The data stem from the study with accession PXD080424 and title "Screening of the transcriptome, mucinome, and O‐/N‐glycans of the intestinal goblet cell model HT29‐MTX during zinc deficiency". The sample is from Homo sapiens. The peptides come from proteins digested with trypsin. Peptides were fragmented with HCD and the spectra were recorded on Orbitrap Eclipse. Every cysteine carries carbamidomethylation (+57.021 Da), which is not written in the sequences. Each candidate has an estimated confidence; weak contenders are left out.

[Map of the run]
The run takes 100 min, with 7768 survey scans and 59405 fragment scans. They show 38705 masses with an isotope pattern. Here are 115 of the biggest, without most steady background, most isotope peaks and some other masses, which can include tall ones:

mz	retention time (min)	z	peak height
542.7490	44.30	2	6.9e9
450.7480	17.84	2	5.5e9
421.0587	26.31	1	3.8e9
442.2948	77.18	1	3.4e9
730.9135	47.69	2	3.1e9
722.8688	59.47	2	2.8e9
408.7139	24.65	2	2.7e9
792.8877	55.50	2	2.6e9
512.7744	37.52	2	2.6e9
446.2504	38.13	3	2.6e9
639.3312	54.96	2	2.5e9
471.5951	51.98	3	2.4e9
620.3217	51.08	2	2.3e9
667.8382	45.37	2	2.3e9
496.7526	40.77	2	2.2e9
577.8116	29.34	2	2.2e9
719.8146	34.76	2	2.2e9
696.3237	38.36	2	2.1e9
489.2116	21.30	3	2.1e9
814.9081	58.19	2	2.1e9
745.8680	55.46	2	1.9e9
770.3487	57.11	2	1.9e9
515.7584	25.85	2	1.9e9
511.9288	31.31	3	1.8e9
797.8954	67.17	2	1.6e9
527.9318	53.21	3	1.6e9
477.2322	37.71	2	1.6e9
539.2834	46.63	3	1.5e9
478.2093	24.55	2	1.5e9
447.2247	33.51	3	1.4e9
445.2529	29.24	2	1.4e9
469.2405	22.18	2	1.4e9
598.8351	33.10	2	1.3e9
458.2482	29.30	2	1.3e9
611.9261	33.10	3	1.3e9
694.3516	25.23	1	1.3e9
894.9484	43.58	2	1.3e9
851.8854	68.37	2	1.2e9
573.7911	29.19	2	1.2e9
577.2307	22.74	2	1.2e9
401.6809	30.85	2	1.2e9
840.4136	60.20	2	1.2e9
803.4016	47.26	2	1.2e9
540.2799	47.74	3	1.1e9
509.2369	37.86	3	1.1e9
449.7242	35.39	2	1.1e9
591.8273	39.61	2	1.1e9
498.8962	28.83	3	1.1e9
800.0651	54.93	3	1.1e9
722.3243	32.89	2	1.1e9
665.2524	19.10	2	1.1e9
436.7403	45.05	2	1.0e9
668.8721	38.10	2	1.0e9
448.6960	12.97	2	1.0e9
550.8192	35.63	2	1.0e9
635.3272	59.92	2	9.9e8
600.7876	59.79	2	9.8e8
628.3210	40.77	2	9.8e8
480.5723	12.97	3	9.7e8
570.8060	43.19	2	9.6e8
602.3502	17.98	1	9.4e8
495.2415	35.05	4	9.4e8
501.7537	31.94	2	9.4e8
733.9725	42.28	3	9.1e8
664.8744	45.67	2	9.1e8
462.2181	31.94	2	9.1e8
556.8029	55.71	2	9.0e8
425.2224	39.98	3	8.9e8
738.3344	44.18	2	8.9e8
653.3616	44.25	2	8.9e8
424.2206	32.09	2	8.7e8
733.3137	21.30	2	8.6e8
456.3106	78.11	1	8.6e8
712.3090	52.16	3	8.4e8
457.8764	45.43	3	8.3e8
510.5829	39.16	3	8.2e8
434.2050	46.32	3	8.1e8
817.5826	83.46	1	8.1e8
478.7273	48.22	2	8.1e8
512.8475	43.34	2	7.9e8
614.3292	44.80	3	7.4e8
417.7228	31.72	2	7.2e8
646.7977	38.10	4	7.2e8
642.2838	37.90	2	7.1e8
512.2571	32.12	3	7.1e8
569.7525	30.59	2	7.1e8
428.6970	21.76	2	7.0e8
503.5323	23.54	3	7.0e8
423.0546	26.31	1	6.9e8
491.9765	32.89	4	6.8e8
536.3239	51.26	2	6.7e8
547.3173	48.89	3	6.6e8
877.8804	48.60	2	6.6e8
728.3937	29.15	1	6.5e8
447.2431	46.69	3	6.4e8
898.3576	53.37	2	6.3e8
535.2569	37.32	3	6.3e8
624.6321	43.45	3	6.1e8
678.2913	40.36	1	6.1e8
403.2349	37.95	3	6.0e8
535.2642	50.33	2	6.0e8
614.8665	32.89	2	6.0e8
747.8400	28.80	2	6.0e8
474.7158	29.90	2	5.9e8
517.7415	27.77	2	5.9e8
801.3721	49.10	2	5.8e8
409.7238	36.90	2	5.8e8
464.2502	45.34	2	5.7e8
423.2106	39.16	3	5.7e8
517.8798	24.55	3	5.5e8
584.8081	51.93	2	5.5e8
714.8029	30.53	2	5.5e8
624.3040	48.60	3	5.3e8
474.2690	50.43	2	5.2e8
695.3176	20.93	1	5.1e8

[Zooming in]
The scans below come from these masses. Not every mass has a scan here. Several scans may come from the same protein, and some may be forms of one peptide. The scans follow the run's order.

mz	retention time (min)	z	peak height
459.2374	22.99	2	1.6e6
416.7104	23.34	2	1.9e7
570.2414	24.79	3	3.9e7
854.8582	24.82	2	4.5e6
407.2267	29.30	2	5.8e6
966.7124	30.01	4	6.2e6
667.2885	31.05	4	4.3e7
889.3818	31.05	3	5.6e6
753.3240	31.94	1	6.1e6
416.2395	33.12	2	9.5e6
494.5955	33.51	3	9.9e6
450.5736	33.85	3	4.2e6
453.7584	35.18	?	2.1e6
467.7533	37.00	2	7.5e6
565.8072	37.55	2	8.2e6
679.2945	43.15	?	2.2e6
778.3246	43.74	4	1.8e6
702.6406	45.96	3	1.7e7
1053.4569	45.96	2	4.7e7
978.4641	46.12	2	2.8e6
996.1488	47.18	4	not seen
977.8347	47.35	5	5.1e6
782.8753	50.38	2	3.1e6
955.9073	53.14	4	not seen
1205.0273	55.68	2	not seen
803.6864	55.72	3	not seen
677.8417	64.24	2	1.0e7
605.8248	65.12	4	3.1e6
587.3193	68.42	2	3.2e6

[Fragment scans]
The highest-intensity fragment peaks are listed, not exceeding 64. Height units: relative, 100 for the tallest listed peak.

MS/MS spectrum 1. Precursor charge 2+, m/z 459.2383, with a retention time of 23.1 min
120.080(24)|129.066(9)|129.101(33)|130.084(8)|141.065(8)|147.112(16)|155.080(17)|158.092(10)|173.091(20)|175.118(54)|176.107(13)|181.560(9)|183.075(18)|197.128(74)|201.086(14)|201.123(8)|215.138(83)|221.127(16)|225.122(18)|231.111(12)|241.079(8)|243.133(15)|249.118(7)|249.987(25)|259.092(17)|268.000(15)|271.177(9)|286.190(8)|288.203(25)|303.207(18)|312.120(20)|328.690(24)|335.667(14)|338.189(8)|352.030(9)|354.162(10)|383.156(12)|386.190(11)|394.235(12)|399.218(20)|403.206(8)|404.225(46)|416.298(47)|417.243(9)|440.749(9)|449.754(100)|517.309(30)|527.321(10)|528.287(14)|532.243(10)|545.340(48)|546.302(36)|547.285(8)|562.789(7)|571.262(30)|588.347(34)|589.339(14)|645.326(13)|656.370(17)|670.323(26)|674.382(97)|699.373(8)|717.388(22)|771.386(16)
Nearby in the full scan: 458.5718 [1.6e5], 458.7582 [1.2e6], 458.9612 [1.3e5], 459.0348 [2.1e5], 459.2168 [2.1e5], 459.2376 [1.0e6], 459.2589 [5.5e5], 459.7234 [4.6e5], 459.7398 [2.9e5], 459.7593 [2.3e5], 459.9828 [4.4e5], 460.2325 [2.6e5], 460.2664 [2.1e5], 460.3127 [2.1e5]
Possible sequences:
1. EAEALTQR	very strong
Annotation: 175.118 is y1; 404.225 is y3; 517.309 is y4; 588.347 is y5; 717.388 is y6; 201.086 is b2; 158.092 is y1-NH3; 699.373 is y6-H2O; 183.075 is b2-H2O; 312.120 is b3-H2O; 383.156 is b4-H2O; 173.091 is a2

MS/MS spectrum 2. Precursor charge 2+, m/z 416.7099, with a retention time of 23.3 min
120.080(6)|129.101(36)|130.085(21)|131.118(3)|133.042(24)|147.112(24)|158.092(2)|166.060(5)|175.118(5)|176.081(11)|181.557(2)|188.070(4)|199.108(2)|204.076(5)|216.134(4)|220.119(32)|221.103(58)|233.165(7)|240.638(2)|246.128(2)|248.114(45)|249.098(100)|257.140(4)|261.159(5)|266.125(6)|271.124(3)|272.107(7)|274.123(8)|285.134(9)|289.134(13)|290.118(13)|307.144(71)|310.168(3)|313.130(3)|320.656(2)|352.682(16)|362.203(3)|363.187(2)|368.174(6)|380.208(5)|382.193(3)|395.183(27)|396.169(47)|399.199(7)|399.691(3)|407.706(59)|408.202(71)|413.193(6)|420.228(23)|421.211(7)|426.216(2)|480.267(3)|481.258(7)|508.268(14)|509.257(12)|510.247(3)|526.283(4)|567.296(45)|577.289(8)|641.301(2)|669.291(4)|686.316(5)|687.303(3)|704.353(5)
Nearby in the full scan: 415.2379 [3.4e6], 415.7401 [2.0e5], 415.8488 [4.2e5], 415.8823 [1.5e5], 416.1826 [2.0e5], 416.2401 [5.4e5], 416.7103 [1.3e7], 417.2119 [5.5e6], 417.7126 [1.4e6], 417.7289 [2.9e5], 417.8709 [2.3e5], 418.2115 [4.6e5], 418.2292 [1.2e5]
Possible sequences:
1. GAHFLCK	moderate
Annotation: 147.112 is y1; 307.144 is y2; 420.228 is y3; 567.296 is y4; 704.353 is y5; 352.682 is y5 2+; 266.125 is b3; 413.193 is b4; 526.283 is b5; 129.101 is y1-H2O; 130.085 is y1-NH3; 289.134 is y2-H2O; 290.118 is y2-NH3; 248.114 is b3-H2O; 395.183 is b4-H2O; 508.268 is b5-H2O; 407.706 is prec-H2O 2+; 408.202 is prec-NH3 2+; 233.165 is internal FL-CO; 246.128 is internal LC-CO; 257.140 is internal HF-CO; 261.159 is internal FL; 274.123 is internal LC; 285.134 is internal HF; 120.080 is immonium F; 133.042 is immonium C(cam)

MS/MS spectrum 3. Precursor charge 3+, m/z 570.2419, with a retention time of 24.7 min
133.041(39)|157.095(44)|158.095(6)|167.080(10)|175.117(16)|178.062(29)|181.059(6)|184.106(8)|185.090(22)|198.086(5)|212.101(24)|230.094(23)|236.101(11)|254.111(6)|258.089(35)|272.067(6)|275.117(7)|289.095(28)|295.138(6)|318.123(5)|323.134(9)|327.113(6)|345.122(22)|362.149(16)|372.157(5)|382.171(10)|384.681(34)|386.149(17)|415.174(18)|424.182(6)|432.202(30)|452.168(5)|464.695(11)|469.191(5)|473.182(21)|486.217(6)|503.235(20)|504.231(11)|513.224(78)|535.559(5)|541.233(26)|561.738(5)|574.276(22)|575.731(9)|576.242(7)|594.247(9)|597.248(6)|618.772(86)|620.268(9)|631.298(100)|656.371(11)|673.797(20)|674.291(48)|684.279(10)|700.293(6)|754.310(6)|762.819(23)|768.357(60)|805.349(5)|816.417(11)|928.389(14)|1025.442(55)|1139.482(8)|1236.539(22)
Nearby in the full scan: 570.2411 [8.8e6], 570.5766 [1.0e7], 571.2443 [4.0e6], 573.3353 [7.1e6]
Possible sequences:
1. SPCQPNPCHGAAPCR	very strong
Annotation: 175.117 is y1; 432.202 is y3; 503.235 is y4; 574.276 is y5; 631.298 is y6; 768.357 is y7; 384.681 is y7 2+; 928.389 is y8; 464.695 is y8 2+; 1025.442 is y9; 513.224 is y9 2+; 1139.482 is y10; 1236.539 is y11; 618.772 is y11 2+; 762.819 is y13 2+; 541.233 is y14 3+; 185.090 is b2; 345.122 is b3; 473.182 is b4; 684.279 is b6; 158.095 is y1-NH3; 318.123 is y2-NH3; 415.174 is y3-NH3; 486.217 is y4-NH3; 561.738 is y10-NH3 2+; 674.291 is y12-NH3 2+; 754.310 is y13-NH3 2+; 167.080 is b2-H2O; 327.113 is b3-H2O; 157.095 is a2; 212.101 is internal PN; 230.094 is internal PC-CO; 258.089 is internal PC; 289.095 is internal CQ; 386.149 is internal PCQ; 452.168 is internal PCHG; 594.247 is internal PCHGAA; 597.248 is internal PCQPN

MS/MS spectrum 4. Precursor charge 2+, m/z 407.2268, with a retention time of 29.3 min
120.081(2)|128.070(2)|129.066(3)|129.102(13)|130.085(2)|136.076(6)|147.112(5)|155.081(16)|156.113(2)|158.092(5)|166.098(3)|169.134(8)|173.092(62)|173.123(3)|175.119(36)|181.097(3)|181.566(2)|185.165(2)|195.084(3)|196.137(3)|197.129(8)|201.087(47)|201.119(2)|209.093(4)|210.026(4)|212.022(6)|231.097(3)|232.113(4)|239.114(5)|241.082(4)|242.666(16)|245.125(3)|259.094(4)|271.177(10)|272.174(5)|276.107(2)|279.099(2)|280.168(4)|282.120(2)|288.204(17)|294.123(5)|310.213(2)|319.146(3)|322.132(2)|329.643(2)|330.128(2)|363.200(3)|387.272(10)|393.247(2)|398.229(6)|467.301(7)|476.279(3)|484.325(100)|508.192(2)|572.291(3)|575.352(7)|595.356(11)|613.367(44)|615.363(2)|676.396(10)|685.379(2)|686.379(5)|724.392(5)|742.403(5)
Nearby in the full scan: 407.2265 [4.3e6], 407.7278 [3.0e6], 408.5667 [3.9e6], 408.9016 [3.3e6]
Possible sequences:
1. AEEPVLR	very strong
Annotation: 175.119 is y1; 288.204 is y2; 387.272 is y3; 484.325 is y4; 242.666 is y4 2+; 613.367 is y5; 742.403 is y6; 201.087 is b2; 330.128 is b3; 158.092 is y1-NH3; 271.177 is y2-NH3; 467.301 is y4-NH3; 595.356 is y5-H2O; 724.392 is y6-H2O; 173.092 is a2; 169.134 is internal PV-CO; 197.129 is internal PV; 231.097 is internal EE-CO; 241.082 is internal EE-H2O; 259.094 is internal EE; 310.213 is internal PVL

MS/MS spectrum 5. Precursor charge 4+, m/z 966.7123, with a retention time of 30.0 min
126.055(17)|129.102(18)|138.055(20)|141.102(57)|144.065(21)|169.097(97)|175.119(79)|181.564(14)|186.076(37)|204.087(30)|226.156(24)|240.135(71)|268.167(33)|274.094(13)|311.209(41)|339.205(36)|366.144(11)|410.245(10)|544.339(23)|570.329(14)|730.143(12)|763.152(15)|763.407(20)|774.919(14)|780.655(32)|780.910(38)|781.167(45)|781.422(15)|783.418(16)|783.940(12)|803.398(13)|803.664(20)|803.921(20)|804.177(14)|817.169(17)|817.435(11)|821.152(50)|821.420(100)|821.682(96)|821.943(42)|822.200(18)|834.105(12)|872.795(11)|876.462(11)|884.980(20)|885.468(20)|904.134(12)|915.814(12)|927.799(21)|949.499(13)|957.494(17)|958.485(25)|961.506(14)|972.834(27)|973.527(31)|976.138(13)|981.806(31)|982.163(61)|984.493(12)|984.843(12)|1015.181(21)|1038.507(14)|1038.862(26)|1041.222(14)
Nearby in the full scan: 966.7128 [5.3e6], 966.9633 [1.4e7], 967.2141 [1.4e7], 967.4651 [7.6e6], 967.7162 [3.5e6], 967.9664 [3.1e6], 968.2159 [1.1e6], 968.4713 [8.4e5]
Possible sequences: no reliable match

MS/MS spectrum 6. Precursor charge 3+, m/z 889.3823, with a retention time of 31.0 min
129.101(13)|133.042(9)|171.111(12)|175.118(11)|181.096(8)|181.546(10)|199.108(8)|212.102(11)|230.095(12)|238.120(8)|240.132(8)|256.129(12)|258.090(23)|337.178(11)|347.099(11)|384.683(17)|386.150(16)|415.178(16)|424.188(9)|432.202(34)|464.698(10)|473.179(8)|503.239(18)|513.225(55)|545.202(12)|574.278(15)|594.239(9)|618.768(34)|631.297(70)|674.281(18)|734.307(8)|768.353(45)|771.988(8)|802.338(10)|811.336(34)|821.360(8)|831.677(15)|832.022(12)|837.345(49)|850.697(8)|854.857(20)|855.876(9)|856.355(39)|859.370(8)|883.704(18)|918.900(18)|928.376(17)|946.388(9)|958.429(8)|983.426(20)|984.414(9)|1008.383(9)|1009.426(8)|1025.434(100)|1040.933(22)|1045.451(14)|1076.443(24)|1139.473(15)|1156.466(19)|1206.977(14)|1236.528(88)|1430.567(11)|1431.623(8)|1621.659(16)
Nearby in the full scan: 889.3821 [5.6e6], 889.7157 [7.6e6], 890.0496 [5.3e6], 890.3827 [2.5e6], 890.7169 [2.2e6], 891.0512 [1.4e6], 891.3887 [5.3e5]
Compared with scan 3, the neutral mass is about 957.42 Da heavier. The peaks in common include scan 3's y7 2+, y8, y8 2+, y9, y9 2+, y10, y11 and y11 2+.
Possible sequences:
1. VGPTCADEKSPCQPNPCHGAAPCR	very strong
Annotation: 175.118 is y1; 432.202 is y3; 503.239 is y4; 574.278 is y5; 631.297 is y6; 768.353 is y7; 384.683 is y7 2+; 928.376 is y8; 464.698 is y8 2+; 1025.434 is y9; 513.225 is y9 2+; 1139.473 is y10; 1236.528 is y11; 618.768 is y11 2+; 1621.659 is y14; 811.336 is y14 2+; 854.857 is y15 2+; 918.900 is y16 2+; 983.426 is y17 2+; 1040.933 is y18 2+; 1076.443 is y19 2+; 1156.466 is y20 2+; 1206.977 is y21 2+; 837.345 is y22 3+; 856.355 is y23 3+; 958.429 is b9; 1045.451 is b10; 821.360 is b15 2+; 415.178 is y3-NH3; 674.281 is y12-NH3 2+; 1009.426 is b18-H2O 2+; 129.101 is a2; 883.704 is prec-NH3 3+; 171.111 is internal PT-CO; 181.096 is internal PT-H2O; 199.108 is internal PT; 212.102 is internal PN; 230.095 is internal PC-CO; 240.132 is internal AAP; 256.129 is internal GPT; 258.090 is internal PC; 347.099 is internal CAD; 386.150 is internal PCQ; 473.179 is internal SPCQ; 545.202 is internal PTCAD; 594.239 is internal PCHGAA; 133.042 is immonium C(cam)

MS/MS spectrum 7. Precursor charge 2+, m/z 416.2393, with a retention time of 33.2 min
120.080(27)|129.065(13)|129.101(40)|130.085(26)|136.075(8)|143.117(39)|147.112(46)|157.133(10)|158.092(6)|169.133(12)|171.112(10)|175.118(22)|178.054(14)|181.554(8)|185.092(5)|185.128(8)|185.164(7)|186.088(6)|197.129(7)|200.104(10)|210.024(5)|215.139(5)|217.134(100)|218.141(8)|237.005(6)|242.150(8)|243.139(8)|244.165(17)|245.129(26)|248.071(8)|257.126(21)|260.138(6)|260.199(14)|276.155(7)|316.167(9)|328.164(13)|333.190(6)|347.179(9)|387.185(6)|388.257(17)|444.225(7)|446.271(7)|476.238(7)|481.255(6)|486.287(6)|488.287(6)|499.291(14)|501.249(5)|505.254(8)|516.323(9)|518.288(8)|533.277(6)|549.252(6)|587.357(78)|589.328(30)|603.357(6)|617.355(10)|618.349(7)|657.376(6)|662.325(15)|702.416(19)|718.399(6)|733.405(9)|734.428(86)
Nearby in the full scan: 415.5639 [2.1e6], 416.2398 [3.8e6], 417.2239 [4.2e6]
Possible sequences:
1. PFAQGALK	very strong
Annotation: 147.112 is y1; 260.199 is y2; 388.257 is y4; 516.323 is y5; 587.357 is y6; 734.428 is y7; 245.129 is b2; 316.167 is b3; 444.225 is b4; 501.249 is b5; 129.101 is y1-H2O; 130.085 is y1-NH3; 499.291 is y5-NH3; 217.134 is a2; 129.065 is internal GA; 157.133 is internal AL-CO; 158.092 is internal QG-CO; 185.128 is internal AL; 186.088 is internal QG; 200.104 is internal AQ; 242.150 is internal GAL; 257.126 is internal AQG; 328.164 is internal AQGA; 120.080 is immonium F

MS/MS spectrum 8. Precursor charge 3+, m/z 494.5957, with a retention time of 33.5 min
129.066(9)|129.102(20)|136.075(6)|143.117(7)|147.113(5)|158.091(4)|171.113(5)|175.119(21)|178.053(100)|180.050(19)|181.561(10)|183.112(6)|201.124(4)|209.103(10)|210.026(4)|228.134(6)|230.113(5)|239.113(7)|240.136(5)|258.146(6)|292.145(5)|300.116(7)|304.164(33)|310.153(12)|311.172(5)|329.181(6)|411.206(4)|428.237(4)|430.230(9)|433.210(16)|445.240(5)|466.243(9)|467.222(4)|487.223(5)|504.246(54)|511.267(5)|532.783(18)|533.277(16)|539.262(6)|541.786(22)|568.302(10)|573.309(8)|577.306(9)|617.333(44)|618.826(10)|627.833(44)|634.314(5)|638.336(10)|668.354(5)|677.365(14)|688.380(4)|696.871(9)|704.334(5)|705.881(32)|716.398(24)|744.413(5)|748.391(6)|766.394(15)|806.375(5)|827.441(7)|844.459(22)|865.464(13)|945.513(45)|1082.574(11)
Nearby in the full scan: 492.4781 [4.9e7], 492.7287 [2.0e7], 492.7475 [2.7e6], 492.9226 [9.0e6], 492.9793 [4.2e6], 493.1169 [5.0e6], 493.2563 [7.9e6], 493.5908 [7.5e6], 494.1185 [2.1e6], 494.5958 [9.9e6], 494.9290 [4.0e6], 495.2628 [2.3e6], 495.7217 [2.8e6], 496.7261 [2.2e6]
Possible sequences:
1. AGVTAHTQVLAEER	very strong
Annotation: 175.119 is y1; 304.164 is y2; 433.210 is y3; 504.246 is y4; 617.333 is y5; 716.398 is y6; 844.459 is y7; 945.513 is y8; 1082.574 is y9; 541.786 is y9 2+; 577.306 is y10 2+; 627.833 is y11 2+; 677.365 is y12 2+; 705.881 is y13 2+; 129.066 is b2; 228.134 is b3; 329.181 is b4; 638.336 is b7; 766.394 is b8; 865.464 is b9; 158.091 is y1-NH3; 487.223 is y4-NH3; 827.441 is y7-NH3; 532.783 is y9-H2O 2+; 533.277 is y9-NH3 2+; 568.302 is y10-H2O 2+; 618.826 is y11-H2O 2+; 668.354 is y12-H2O 2+; 696.871 is y13-H2O 2+; 311.172 is b4-H2O; 748.391 is b8-H2O; 201.124 is internal VT; 209.103 is internal AH; 240.136 is internal GVT-H2O; 258.146 is internal GVT; 292.145 is internal TAH-H2O; 310.153 is internal TAH; 411.206 is internal TAHT; 466.243 is internal HTQV

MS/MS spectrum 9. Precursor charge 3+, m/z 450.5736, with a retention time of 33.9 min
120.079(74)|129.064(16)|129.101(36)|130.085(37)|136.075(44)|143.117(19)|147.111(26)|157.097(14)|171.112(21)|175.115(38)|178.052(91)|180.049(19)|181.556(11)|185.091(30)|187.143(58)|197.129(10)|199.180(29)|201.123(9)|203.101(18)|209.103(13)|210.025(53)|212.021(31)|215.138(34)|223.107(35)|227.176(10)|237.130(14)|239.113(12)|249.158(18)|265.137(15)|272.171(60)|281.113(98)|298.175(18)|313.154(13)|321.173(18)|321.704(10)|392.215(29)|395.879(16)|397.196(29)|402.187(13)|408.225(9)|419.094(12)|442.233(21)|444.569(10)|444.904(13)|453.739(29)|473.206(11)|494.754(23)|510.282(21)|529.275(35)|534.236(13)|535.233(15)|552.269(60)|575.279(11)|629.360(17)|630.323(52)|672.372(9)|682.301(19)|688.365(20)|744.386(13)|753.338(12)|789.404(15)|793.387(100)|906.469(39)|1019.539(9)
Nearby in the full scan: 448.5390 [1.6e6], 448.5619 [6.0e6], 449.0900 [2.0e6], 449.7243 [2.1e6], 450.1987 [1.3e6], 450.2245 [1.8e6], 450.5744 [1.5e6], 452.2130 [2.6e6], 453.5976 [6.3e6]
Possible sequences:
1. GATTLIYTHASSK	very strong
Annotation: 147.111 is y1; 321.173 is y3; 392.215 is y4; 529.275 is y5; 265.137 is y5 2+; 630.323 is y6; 793.387 is y7; 397.196 is y7 2+; 906.469 is y8; 453.739 is y8 2+; 1019.539 is y9; 510.282 is y9 2+; 129.064 is b2; 129.101 is y1-H2O; 130.085 is y1-NH3; 313.154 is b4-H2O; 444.569 is prec-H2O 3+; 444.904 is prec-NH3 3+; 136.075 is immonium Y

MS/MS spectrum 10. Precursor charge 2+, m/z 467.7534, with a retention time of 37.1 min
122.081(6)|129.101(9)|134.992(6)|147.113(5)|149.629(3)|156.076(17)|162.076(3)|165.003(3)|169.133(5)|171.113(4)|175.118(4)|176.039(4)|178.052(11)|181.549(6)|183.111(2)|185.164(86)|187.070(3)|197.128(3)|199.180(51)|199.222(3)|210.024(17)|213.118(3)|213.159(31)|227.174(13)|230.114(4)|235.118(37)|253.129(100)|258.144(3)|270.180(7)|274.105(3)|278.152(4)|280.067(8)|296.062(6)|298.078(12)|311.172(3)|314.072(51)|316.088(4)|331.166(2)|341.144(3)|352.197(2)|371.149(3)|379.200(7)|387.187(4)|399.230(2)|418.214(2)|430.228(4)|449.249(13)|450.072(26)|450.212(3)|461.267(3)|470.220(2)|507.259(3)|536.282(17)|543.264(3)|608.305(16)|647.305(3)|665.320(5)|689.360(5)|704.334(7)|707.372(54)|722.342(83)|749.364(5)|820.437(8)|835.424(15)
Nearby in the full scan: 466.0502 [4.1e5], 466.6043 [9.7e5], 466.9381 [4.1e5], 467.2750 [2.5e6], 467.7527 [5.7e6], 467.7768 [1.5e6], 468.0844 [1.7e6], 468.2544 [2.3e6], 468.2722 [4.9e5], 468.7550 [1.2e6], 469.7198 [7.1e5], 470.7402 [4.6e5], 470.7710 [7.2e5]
Possible sequences:
1. VLGESPVPH	very strong
Annotation: 156.076 is y1; 253.129 is y2; 352.197 is y3; 449.249 is y4; 536.282 is y5; 665.320 is y6; 722.342 is y7; 835.424 is y8; 418.214 is y8 2+; 213.159 is b2; 270.180 is b3; 235.118 is y2-H2O; 647.305 is y6-H2O; 704.334 is y7-H2O; 185.164 is a2; 169.133 is internal PV-CO; 171.113 is internal LG; 187.070 is internal GE; 197.128 is internal PV; 387.187 is internal LGES

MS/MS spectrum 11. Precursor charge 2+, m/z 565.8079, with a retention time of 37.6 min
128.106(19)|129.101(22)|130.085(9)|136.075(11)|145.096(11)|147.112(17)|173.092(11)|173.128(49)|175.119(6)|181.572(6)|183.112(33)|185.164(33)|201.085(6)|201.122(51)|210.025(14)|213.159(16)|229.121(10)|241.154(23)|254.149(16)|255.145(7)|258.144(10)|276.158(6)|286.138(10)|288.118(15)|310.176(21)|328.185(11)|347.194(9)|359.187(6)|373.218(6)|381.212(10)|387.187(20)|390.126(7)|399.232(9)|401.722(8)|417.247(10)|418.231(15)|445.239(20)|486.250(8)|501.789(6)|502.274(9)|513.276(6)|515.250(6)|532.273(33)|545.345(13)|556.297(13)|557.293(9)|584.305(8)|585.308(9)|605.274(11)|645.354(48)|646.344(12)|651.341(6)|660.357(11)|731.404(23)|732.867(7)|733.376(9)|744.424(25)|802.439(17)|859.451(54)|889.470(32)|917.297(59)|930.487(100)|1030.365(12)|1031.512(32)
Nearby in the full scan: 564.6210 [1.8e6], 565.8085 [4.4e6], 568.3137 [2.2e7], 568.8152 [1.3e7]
Possible sequences:
1. VTADVINAAEK	very strong
Annotation: 147.112 is y1; 276.158 is y2; 347.194 is y3; 418.231 is y4; 532.273 is y5; 645.354 is y6; 744.424 is y7; 859.451 is y8; 930.487 is y9; 201.122 is b2; 387.187 is b4; 486.250 is b5; 129.101 is y1-H2O; 130.085 is y1-NH3; 258.144 is y2-H2O; 515.250 is y5-NH3; 183.112 is b2-H2O; 254.149 is b3-H2O; 173.128 is a2; 557.293 is prec-NH3 2+; 145.096 is internal TA-CO; 173.092 is internal TA; 185.164 is internal VI-CO; 201.085 is internal AE; 213.159 is internal VI; 286.138 is internal ADV; 288.118 is internal TAD; 328.185 is internal DVI

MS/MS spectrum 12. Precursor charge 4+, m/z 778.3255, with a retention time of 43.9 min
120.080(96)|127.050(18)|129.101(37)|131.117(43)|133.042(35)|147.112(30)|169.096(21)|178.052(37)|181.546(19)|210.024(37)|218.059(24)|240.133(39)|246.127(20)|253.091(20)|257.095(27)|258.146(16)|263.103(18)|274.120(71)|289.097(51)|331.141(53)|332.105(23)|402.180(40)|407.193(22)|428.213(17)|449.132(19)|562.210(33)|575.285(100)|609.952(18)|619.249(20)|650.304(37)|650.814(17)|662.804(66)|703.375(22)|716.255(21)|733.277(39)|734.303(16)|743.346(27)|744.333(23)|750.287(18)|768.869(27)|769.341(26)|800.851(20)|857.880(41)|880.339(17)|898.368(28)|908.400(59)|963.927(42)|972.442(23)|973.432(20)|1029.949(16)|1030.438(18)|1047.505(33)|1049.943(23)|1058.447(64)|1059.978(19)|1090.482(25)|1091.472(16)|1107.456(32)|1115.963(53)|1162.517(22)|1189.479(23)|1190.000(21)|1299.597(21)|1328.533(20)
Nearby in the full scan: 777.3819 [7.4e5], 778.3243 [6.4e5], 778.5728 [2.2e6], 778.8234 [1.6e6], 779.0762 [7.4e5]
Possible sequences:
1. LCGACGNFDGDQTNDWHDSQEKPAMEK	very strong
Annotation: 147.112 is y1; 407.193 is y3; 575.285 is y5; 703.375 is y6; 1047.505 is y9; 1299.597 is y11; 650.304 is y11 2+; 743.346 is y12 2+; 800.851 is y13 2+; 857.880 is y14 2+; 908.400 is y15 2+; 972.442 is y16 2+; 1029.949 is y17 2+; 1058.447 is y18 2+; 1115.963 is y19 2+; 1189.479 is y20 2+; 274.120 is b2; 331.141 is b3; 402.180 is b4; 562.210 is b5; 733.277 is b7; 880.339 is b8; 129.101 is y1-H2O; 258.146 is y2-H2O; 963.927 is y16-NH3 2+; 1049.943 is y18-NH3 2+; 1107.456 is y19-NH3 2+; 716.255 is b7-NH3; 246.127 is a2; 169.096 is internal PA; 218.059 is internal CG; 253.091 is internal HD; 263.103 is internal FD; 289.097 is internal CGA; 120.080 is immonium F; 133.042 is immonium C(cam)

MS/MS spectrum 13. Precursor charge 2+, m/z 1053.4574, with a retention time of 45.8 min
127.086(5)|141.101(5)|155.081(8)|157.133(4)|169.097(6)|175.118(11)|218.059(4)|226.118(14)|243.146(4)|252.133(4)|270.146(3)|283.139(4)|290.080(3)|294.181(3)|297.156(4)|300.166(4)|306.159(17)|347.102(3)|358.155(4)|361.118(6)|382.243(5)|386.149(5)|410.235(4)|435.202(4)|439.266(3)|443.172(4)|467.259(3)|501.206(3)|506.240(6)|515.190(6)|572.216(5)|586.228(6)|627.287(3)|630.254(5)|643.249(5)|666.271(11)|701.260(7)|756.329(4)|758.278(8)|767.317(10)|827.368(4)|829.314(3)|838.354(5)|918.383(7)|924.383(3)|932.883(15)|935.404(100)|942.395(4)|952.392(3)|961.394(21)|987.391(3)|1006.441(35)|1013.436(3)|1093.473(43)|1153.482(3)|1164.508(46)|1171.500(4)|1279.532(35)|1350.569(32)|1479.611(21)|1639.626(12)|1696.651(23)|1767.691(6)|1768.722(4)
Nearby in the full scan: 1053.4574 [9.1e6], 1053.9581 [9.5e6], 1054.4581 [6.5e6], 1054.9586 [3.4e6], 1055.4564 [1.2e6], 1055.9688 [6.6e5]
Possible sequences:
1. ALGPAGCEADASAPATCAEMR	very strong
Annotation: 175.118 is y1; 306.159 is y2; 435.202 is y3; 506.240 is y4; 666.271 is y5; 767.317 is y6; 838.354 is y7; 935.404 is y8; 1006.441 is y9; 1093.473 is y10; 1164.508 is y11; 1279.532 is y12; 1350.569 is y13; 1479.611 is y14; 1639.626 is y15; 1696.651 is y16; 1767.691 is y17; 932.883 is y18 2+; 961.394 is y19 2+; 410.235 is b5; 467.259 is b6; 627.287 is b7; 756.329 is b8; 827.368 is b9; 942.395 is b10; 1013.436 is b11; 1171.500 is b13; 918.383 is y8-NH3; 952.392 is y19-H2O 2+; 924.383 is b10-H2O; 1153.482 is b13-H2O; 157.133 is a2; 382.243 is a5; 439.266 is a6; 127.086 is internal GP-CO; 141.101 is internal PA-CO; 155.081 is internal GP; 169.097 is internal PA; 218.059 is internal GC; 226.118 is internal GPA; 252.133 is internal PAT-H2O; 270.146 is internal PAT; 283.139 is internal GPAG; 290.080 is internal CE; 347.102 is internal GCE; 361.118 is internal CEA; 386.149 is internal PAGC; 515.190 is internal PAGCE; 586.228 is internal PAGCEA; 630.254 is internal PATCAE

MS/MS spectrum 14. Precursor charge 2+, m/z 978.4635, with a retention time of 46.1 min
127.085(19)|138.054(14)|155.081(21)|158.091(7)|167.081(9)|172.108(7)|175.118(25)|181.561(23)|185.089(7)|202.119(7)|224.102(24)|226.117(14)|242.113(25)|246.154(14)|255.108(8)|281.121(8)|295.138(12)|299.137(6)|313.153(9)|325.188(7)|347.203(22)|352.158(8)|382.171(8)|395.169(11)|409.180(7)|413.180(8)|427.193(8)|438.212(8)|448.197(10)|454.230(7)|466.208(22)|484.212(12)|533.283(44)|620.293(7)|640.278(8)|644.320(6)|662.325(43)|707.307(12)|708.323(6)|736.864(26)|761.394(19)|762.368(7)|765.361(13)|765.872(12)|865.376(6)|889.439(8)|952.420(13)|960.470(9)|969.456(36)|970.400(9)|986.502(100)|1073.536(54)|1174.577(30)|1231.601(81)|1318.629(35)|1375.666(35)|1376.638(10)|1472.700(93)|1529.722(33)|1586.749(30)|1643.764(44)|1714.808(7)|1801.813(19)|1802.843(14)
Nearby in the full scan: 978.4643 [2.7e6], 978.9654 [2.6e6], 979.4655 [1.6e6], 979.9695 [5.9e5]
Possible sequences:
1. GPSAGGGPGSGTSPQVEWTAR	very strong
Annotation: 175.118 is y1; 246.154 is y2; 347.203 is y3; 533.283 is y4; 662.325 is y5; 761.394 is y6; 889.439 is y7; 986.502 is y8; 1073.536 is y9; 1174.577 is y10; 1231.601 is y11; 1318.629 is y12; 1375.666 is y13; 1472.700 is y14; 736.864 is y14 2+; 1529.722 is y15; 765.361 is y15 2+; 1586.749 is y16; 1643.764 is y17; 1714.808 is y18; 1801.813 is y19; 155.081 is b2; 242.113 is b3; 313.153 is b4; 427.193 is b6; 484.212 is b7; 158.091 is y1-NH3; 644.320 is y5-H2O; 224.102 is b3-H2O; 295.138 is b4-H2O; 352.158 is b5-H2O; 409.180 is b6-H2O; 466.208 is b7-H2O; 707.307 is b10-H2O; 865.376 is b12-H2O; 952.420 is b13-H2O; 127.085 is a2; 969.456 is prec-H2O 2+; 167.081 is internal PS-H2O; 185.089 is internal PS; 226.117 is internal PQ; 325.188 is internal PQV; 454.230 is internal PQVE

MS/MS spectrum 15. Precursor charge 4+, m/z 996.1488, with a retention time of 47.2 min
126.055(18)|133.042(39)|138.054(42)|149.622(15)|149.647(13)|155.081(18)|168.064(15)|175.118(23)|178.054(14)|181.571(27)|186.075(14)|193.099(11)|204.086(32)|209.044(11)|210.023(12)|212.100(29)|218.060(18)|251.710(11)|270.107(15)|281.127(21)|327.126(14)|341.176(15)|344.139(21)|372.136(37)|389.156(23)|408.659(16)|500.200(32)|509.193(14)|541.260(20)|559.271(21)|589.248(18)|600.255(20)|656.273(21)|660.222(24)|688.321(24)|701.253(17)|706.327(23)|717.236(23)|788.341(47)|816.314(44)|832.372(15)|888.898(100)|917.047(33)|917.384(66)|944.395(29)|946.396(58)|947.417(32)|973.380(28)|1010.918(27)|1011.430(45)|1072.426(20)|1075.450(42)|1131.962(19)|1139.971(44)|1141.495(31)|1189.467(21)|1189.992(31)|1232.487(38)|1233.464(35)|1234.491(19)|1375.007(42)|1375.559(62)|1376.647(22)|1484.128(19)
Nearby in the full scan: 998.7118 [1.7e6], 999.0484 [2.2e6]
Possible sequences:
1. CPGCGQGVQAGCPGGCVEEEDGGSPAEGCAEAEGCLRR via the M+1 peak	strong
Annotation: 175.118 is y1; 788.341 is y14 2+; 888.898 is y17 2+; 946.396 is y18 2+; 1010.918 is y19 2+; 1075.450 is y20 2+; 1139.971 is y21 2+; 917.047 is y26 3+; 660.222 is b6; 717.236 is b7; 816.314 is b8; 1072.426 is b11; 133.042 is a1; 212.100 is internal PGG; 372.136 is internal PGCG; 917.384 is y26 3+ 13C

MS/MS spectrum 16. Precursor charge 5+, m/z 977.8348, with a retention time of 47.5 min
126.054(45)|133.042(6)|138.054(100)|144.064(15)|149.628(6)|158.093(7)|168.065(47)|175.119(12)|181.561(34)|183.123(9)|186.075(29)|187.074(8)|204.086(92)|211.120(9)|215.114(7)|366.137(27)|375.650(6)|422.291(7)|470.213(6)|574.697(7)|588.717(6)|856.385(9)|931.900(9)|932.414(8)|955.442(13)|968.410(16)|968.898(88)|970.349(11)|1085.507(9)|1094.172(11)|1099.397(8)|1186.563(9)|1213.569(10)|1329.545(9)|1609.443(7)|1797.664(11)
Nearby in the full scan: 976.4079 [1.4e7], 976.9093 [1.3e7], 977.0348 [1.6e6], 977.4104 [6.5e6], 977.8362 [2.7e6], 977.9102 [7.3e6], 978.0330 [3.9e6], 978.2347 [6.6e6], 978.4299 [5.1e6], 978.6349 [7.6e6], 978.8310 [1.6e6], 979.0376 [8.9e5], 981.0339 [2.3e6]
Possible sequences: unknown

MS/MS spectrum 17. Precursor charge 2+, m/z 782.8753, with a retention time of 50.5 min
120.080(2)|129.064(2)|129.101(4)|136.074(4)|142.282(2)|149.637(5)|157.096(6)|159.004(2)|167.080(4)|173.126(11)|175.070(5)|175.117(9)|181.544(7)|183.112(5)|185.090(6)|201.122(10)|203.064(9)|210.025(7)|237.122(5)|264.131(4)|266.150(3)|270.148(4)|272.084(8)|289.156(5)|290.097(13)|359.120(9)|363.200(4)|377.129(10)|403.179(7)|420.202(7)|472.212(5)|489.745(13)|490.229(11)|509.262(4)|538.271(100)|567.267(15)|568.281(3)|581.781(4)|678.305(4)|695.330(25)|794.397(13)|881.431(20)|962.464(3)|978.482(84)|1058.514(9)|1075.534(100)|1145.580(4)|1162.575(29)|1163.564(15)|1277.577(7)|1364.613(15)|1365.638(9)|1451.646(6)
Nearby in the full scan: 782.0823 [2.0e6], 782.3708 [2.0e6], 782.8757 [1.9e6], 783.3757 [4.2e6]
Possible sequences:
1. ISSDSPPSVQFMNR	very strong
Annotation: 175.117 is y1; 289.156 is y2; 420.202 is y3; 567.267 is y4; 695.330 is y5; 794.397 is y6; 881.431 is y7; 978.482 is y8; 489.745 is y8 2+; 1075.534 is y9; 538.271 is y9 2+; 1162.575 is y10; 581.781 is y10 2+; 1277.577 is y11; 1364.613 is y12; 1451.646 is y13; 201.122 is b2; 403.179 is b4; 678.305 is y5-NH3; 1058.514 is y9-NH3; 183.112 is b2-H2O; 270.148 is b3-H2O; 472.212 is b5-H2O; 173.126 is a2; 157.096 is internal SP-CO; 167.080 is internal SP-H2O; 175.070 is internal SS; 185.090 is internal SP; 203.064 is internal SD; 272.084 is internal SSD-H2O; 290.097 is internal SSD; 377.129 is internal SSDS; 120.080 is immonium F

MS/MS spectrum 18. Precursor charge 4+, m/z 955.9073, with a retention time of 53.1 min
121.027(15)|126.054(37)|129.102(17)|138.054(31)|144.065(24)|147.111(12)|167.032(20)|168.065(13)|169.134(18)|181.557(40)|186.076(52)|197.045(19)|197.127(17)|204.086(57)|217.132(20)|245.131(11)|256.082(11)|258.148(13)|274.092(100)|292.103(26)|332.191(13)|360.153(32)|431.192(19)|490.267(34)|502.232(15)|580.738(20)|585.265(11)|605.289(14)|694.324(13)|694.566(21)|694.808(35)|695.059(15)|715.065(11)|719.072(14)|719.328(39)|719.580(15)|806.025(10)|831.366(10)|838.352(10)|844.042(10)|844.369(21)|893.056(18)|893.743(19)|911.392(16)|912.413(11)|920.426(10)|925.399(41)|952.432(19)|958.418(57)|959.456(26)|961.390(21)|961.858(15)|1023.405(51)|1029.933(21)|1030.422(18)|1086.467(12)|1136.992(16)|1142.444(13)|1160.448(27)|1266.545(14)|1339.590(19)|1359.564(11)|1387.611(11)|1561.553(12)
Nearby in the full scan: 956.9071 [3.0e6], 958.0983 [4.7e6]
Possible sequences:
1. VPFDAATLHTSTAMAAQHGMDDDGTGQK + O-linked sugar of composition HexNAc1Hex1NeuAc2 (+947.323 Da) (site open)	strong
Annotation: 147.111 is y1; 332.191 is y3; 490.267 is y5; 605.289 is y6; 1023.405 is y10; 1160.448 is y11; 580.738 is y11 2+; 1359.564 is y13; 961.390 is y19 2+; 1029.933 is y20 2+; 1086.467 is y21 2+; 1136.992 is y22 2+; 844.042 is y25 3+; 893.056 is y26 3+; 1387.611 is y27 2+; 925.399 is y27 3+; 197.127 is b2; 129.102 is y1-H2O; 258.148 is y2-NH3; 1142.444 is y11-H2O; 169.134 is a2; 138.054 is ox HexNAc fragment; 144.065 is ox HexNAc fragment; 168.065 is ox HexNAc-2H2O; 186.076 is ox HexNAc-H2O; 204.086 is ox HexNAc; 274.092 is ox NeuAc-H2O; 292.103 is ox NeuAc; 719.072 is Y0 4+; 958.418 is Y0 3+; 360.153 is internal PFD; 431.192 is internal PFDA; 719.328 is Y0 4+ 13C; 719.580 is Y0 4+ 13C2; 844.369 is y25 3+ 13C

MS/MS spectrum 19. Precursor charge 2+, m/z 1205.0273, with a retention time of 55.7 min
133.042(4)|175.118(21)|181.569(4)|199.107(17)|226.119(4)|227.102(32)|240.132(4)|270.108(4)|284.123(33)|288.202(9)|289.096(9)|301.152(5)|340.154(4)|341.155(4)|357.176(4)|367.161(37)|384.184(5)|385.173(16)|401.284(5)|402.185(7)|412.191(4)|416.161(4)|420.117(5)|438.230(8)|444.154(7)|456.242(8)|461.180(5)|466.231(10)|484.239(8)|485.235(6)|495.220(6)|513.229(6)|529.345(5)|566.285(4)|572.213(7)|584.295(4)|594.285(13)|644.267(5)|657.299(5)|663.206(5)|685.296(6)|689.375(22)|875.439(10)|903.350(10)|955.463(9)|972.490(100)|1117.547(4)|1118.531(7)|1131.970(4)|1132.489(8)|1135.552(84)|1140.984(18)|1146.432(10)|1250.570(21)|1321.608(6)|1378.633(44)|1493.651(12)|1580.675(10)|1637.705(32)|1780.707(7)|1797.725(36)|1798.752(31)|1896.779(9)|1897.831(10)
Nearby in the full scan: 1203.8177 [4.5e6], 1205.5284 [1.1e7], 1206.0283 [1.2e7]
Possible sequences:
1. GAPEGTVCGSDGADYPGECQLLR	very strong
Annotation: 175.118 is y1; 288.202 is y2; 401.284 is y3; 529.345 is y4; 689.375 is y5; 875.439 is y7; 972.490 is y8; 1135.552 is y9; 1250.570 is y10; 1321.608 is y11; 1378.633 is y12; 1493.651 is y13; 1580.675 is y14; 1637.705 is y15; 1797.725 is y16; 1896.779 is y17; 1140.984 is y21 2+; 226.119 is b3; 412.191 is b5; 513.229 is b6; 955.463 is y8-NH3; 1117.547 is y9-H2O; 1118.531 is y9-NH3; 1780.707 is y16-NH3; 1131.970 is y21-H2O 2+; 1132.489 is y21-NH3 2+; 495.220 is b6-H2O; 594.285 is b7-H2O; 384.184 is a5; 485.235 is a6; 199.107 is internal PE-CO; 227.102 is internal PE; 284.123 is internal PEG; 289.096 is internal CQ; 385.173 is internal PEGT; 420.117 is internal CGSD; 444.154 is internal PGEC; 484.239 is internal PEGTV; 572.213 is internal PGECQ; 644.267 is internal PEGTVC; 685.296 is internal PGECQL; 133.042 is immonium C(cam)

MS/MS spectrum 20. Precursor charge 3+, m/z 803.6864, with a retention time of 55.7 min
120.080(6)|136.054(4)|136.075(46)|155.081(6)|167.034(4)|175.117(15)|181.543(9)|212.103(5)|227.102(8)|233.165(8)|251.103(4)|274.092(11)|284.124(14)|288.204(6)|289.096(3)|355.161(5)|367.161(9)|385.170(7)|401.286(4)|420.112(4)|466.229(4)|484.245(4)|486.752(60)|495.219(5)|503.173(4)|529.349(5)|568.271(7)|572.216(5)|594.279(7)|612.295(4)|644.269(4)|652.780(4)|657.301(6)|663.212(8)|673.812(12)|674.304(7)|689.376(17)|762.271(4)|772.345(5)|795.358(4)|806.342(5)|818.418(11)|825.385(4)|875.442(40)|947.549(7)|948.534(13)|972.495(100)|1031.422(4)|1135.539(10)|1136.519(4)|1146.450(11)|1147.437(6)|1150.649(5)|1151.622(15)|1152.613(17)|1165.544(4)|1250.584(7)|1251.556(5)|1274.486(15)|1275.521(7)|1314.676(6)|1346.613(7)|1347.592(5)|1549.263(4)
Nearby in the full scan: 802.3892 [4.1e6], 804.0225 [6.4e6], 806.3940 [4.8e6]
Same neutral mass as scan 19, in a different charge state and at about the same time. Recurring here: that scan's y2, y3, y4, y5, y7, y8, y9 and y10.
Possible sequences:
1. GAPEGTVCGSDGADYPGECQLLR	very strong
Annotation: 175.117 is y1; 288.204 is y2; 401.286 is y3; 529.349 is y4; 689.376 is y5; 818.418 is y6; 875.442 is y7; 972.495 is y8; 486.752 is y8 2+; 1135.539 is y9; 568.271 is y9 2+; 1250.584 is y10; 355.161 is b4; 612.295 is b7; 1031.422 is b11; 1274.486 is b14; 495.219 is b6-H2O; 594.279 is b7-H2O; 155.081 is internal PG; 227.102 is internal PE; 284.124 is internal PEG; 289.096 is internal CQ; 385.170 is internal PEGT; 572.216 is internal PGECQ; 644.269 is internal PEGTVC; 136.075 is immonium Y

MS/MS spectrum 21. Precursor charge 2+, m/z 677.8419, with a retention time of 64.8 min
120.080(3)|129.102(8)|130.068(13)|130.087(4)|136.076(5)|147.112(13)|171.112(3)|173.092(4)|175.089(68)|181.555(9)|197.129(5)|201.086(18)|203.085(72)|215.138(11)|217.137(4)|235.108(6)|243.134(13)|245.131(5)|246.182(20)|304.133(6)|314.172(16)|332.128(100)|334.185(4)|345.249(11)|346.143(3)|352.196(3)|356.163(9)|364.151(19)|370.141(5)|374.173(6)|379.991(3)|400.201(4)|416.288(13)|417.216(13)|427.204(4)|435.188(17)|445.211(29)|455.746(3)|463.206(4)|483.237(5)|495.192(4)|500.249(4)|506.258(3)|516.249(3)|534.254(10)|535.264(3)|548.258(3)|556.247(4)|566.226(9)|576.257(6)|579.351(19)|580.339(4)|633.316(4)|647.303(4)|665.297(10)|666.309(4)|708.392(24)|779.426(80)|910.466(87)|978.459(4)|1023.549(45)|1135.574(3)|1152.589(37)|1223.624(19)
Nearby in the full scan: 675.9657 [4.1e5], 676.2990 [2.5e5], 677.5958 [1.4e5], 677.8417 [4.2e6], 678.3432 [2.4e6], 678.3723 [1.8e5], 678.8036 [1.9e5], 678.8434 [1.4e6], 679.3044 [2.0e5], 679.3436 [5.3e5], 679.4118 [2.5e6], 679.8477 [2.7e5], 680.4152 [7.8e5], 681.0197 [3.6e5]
Possible sequences: no reliable match

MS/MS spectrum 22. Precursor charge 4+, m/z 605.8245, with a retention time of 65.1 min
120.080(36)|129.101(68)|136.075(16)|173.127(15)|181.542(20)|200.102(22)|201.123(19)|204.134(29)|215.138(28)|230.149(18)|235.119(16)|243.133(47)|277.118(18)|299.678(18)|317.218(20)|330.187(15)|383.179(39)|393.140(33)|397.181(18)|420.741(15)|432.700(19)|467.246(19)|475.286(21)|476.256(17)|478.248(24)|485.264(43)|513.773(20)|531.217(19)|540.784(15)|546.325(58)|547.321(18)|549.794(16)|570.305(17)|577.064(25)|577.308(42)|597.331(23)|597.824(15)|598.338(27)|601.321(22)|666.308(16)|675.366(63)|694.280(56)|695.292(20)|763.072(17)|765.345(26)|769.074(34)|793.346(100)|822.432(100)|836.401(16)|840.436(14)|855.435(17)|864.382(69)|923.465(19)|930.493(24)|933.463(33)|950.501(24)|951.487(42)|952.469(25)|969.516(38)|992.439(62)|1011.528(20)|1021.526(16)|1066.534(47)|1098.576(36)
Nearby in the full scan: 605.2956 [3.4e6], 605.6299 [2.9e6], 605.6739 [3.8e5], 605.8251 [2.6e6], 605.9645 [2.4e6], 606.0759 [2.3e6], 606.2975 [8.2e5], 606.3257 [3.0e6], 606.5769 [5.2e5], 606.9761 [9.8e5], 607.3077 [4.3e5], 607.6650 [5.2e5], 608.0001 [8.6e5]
Possible sequences:
1. HPLHLLEDAVTKPELRPCPTP	very strong
Annotation: 840.436 is y7; 1066.534 is y9; 597.824 is y10 2+; 855.435 is y15 2+; 235.119 is b2; 485.264 is b4; 243.133 is b4 2+; 598.338 is b5; 299.678 is b5 2+; 420.741 is b7 2+; 478.248 is b8 2+; 513.773 is b9 2+; 769.074 is b20 3+; 822.432 is y7-H2O; 951.487 is y8-H2O; 952.469 is y8-NH3; 330.187 is b3-H2O; 467.246 is b4-H2O; 601.321 is prec-H2O 4+
Apparently also in the isolation window: DSGRDYVAQFEASALGK, 3+, precursor 605.30. Ions: 204.134 is y2; 317.218 is y3; 475.286 is y5; 531.217 is b5; 546.325 is y6; 675.366 is y7; 694.280 is b6; 793.346 is b7; 864.382 is b8; 992.439 is b9; 1021.526 is y10

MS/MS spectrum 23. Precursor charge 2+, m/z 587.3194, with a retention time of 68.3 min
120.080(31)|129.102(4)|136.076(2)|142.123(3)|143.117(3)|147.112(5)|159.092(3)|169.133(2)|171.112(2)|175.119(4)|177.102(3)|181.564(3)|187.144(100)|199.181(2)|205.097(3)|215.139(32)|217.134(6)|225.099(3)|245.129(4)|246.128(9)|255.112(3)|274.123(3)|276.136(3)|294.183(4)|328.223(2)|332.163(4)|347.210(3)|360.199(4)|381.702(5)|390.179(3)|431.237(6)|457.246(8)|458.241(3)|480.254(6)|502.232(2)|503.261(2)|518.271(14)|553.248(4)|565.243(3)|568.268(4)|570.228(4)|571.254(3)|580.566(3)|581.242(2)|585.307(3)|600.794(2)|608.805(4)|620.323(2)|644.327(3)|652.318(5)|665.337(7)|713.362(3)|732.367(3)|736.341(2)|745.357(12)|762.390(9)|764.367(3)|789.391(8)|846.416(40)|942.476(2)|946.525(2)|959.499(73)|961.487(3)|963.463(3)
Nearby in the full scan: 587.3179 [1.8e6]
Possible sequences:
1. TILGGFQYFK	very strong
Annotation: 147.112 is y1; 294.183 is y2; 457.246 is y3; 585.307 is y4; 732.367 is y5; 789.391 is y6; 846.416 is y7; 959.499 is y8; 480.254 is y8 2+; 215.139 is b2; 328.223 is b3; 129.102 is y1-H2O; 568.268 is y4-NH3; 942.476 is y8-NH3; 187.144 is a2; 143.117 is internal LG-CO; 171.112 is internal LG; 177.102 is internal GF-CO; 205.097 is internal GF; 276.136 is internal FQ; 390.179 is internal GGFQ; 120.080 is immonium F; 136.076 is immonium Y

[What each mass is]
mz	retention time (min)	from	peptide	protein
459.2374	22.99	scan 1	EAEALTQR	MYH14
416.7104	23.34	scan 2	GAHFLCK (uncertain)	-
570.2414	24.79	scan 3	SPCQPNPCHGAAPCR	AGRN
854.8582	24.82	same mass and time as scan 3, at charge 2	SPCQPNPCHGAAPCR	AGRN
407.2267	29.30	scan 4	AEEPVLR	SEMA3B
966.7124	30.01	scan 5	no label	-
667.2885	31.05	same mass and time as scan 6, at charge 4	VGPTCADEKSPCQPNPCHGAAPCR	AGRN
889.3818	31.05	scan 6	VGPTCADEKSPCQPNPCHGAAPCR	AGRN
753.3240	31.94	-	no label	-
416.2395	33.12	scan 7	PFAQGALK	GSN
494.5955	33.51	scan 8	AGVTAHTQVLAEER	SEMA3B
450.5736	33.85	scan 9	GATTLIYTHASSK	LIPH
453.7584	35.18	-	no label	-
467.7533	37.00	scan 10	VLGESPVPH	a variant or close relative of AGRN
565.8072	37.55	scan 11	VTADVINAAEK	PHGDH
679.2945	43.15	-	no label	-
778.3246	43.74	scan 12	LCGACGNFDGDQTNDWHDSQEKPAMEK	FCGBP
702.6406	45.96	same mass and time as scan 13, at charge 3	ALGPAGCEADASAPATCAEMR	AGRN
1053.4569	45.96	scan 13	ALGPAGCEADASAPATCAEMR	AGRN
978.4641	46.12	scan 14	GPSAGGGPGSGTSPQVEWTAR	MYH14
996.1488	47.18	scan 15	CPGCGQGVQAGCPGGCVEEEDGGSPAEGCAEAEGCLRR via the M+1 peak	IGFBP6
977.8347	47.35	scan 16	no label	-
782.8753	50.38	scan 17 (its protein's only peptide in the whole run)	ISSDSPPSVQFMNR	CXCL16 (rests on one peptide)
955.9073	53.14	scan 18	VPFDAATLHTSTAMAAQHGMDDDGTGQK and O-linked sugar of composition HexNAc1Hex1NeuAc2 (+947.323 Da), position not fixed by the fragments	GSN
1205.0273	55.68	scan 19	GAPEGTVCGSDGADYPGECQLLR	AGRN
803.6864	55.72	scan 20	GAPEGTVCGSDGADYPGECQLLR	AGRN
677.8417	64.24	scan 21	no label	-
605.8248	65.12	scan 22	HPLHLLEDAVTKPELRPCPTP	AGRN
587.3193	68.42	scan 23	TILGGFQYFK	LIPH

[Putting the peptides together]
- Scans 1 and 14: 2 peptides of Myosin-14 (MYH14, Q7Z406). These scans cover residues 33-53 and 1417-1424 of its 1995 residues.
- Scans 3, 6, 10, 13, 19, 20 and 22: 6 peptides of Agrin (AGRN, O00468) or of its close relatives.
- Scans 4 and 8: 2 peptides of Semaphorin-3B (SEMA3B, Q13214). These scans cover residues 149-155 and 608-621 of its 749 residues.
- Scans 7 and 18: 2 peptides of Gelsolin (GSN, P06396). These scans cover residues 320-327 and 420-447 of its 782 residues.
- Scans 9 and 23: 2 peptides of Lipase member H (LIPH, Q8WWY8). These scans cover residues 111-123 and 236-245 of its 451 residues.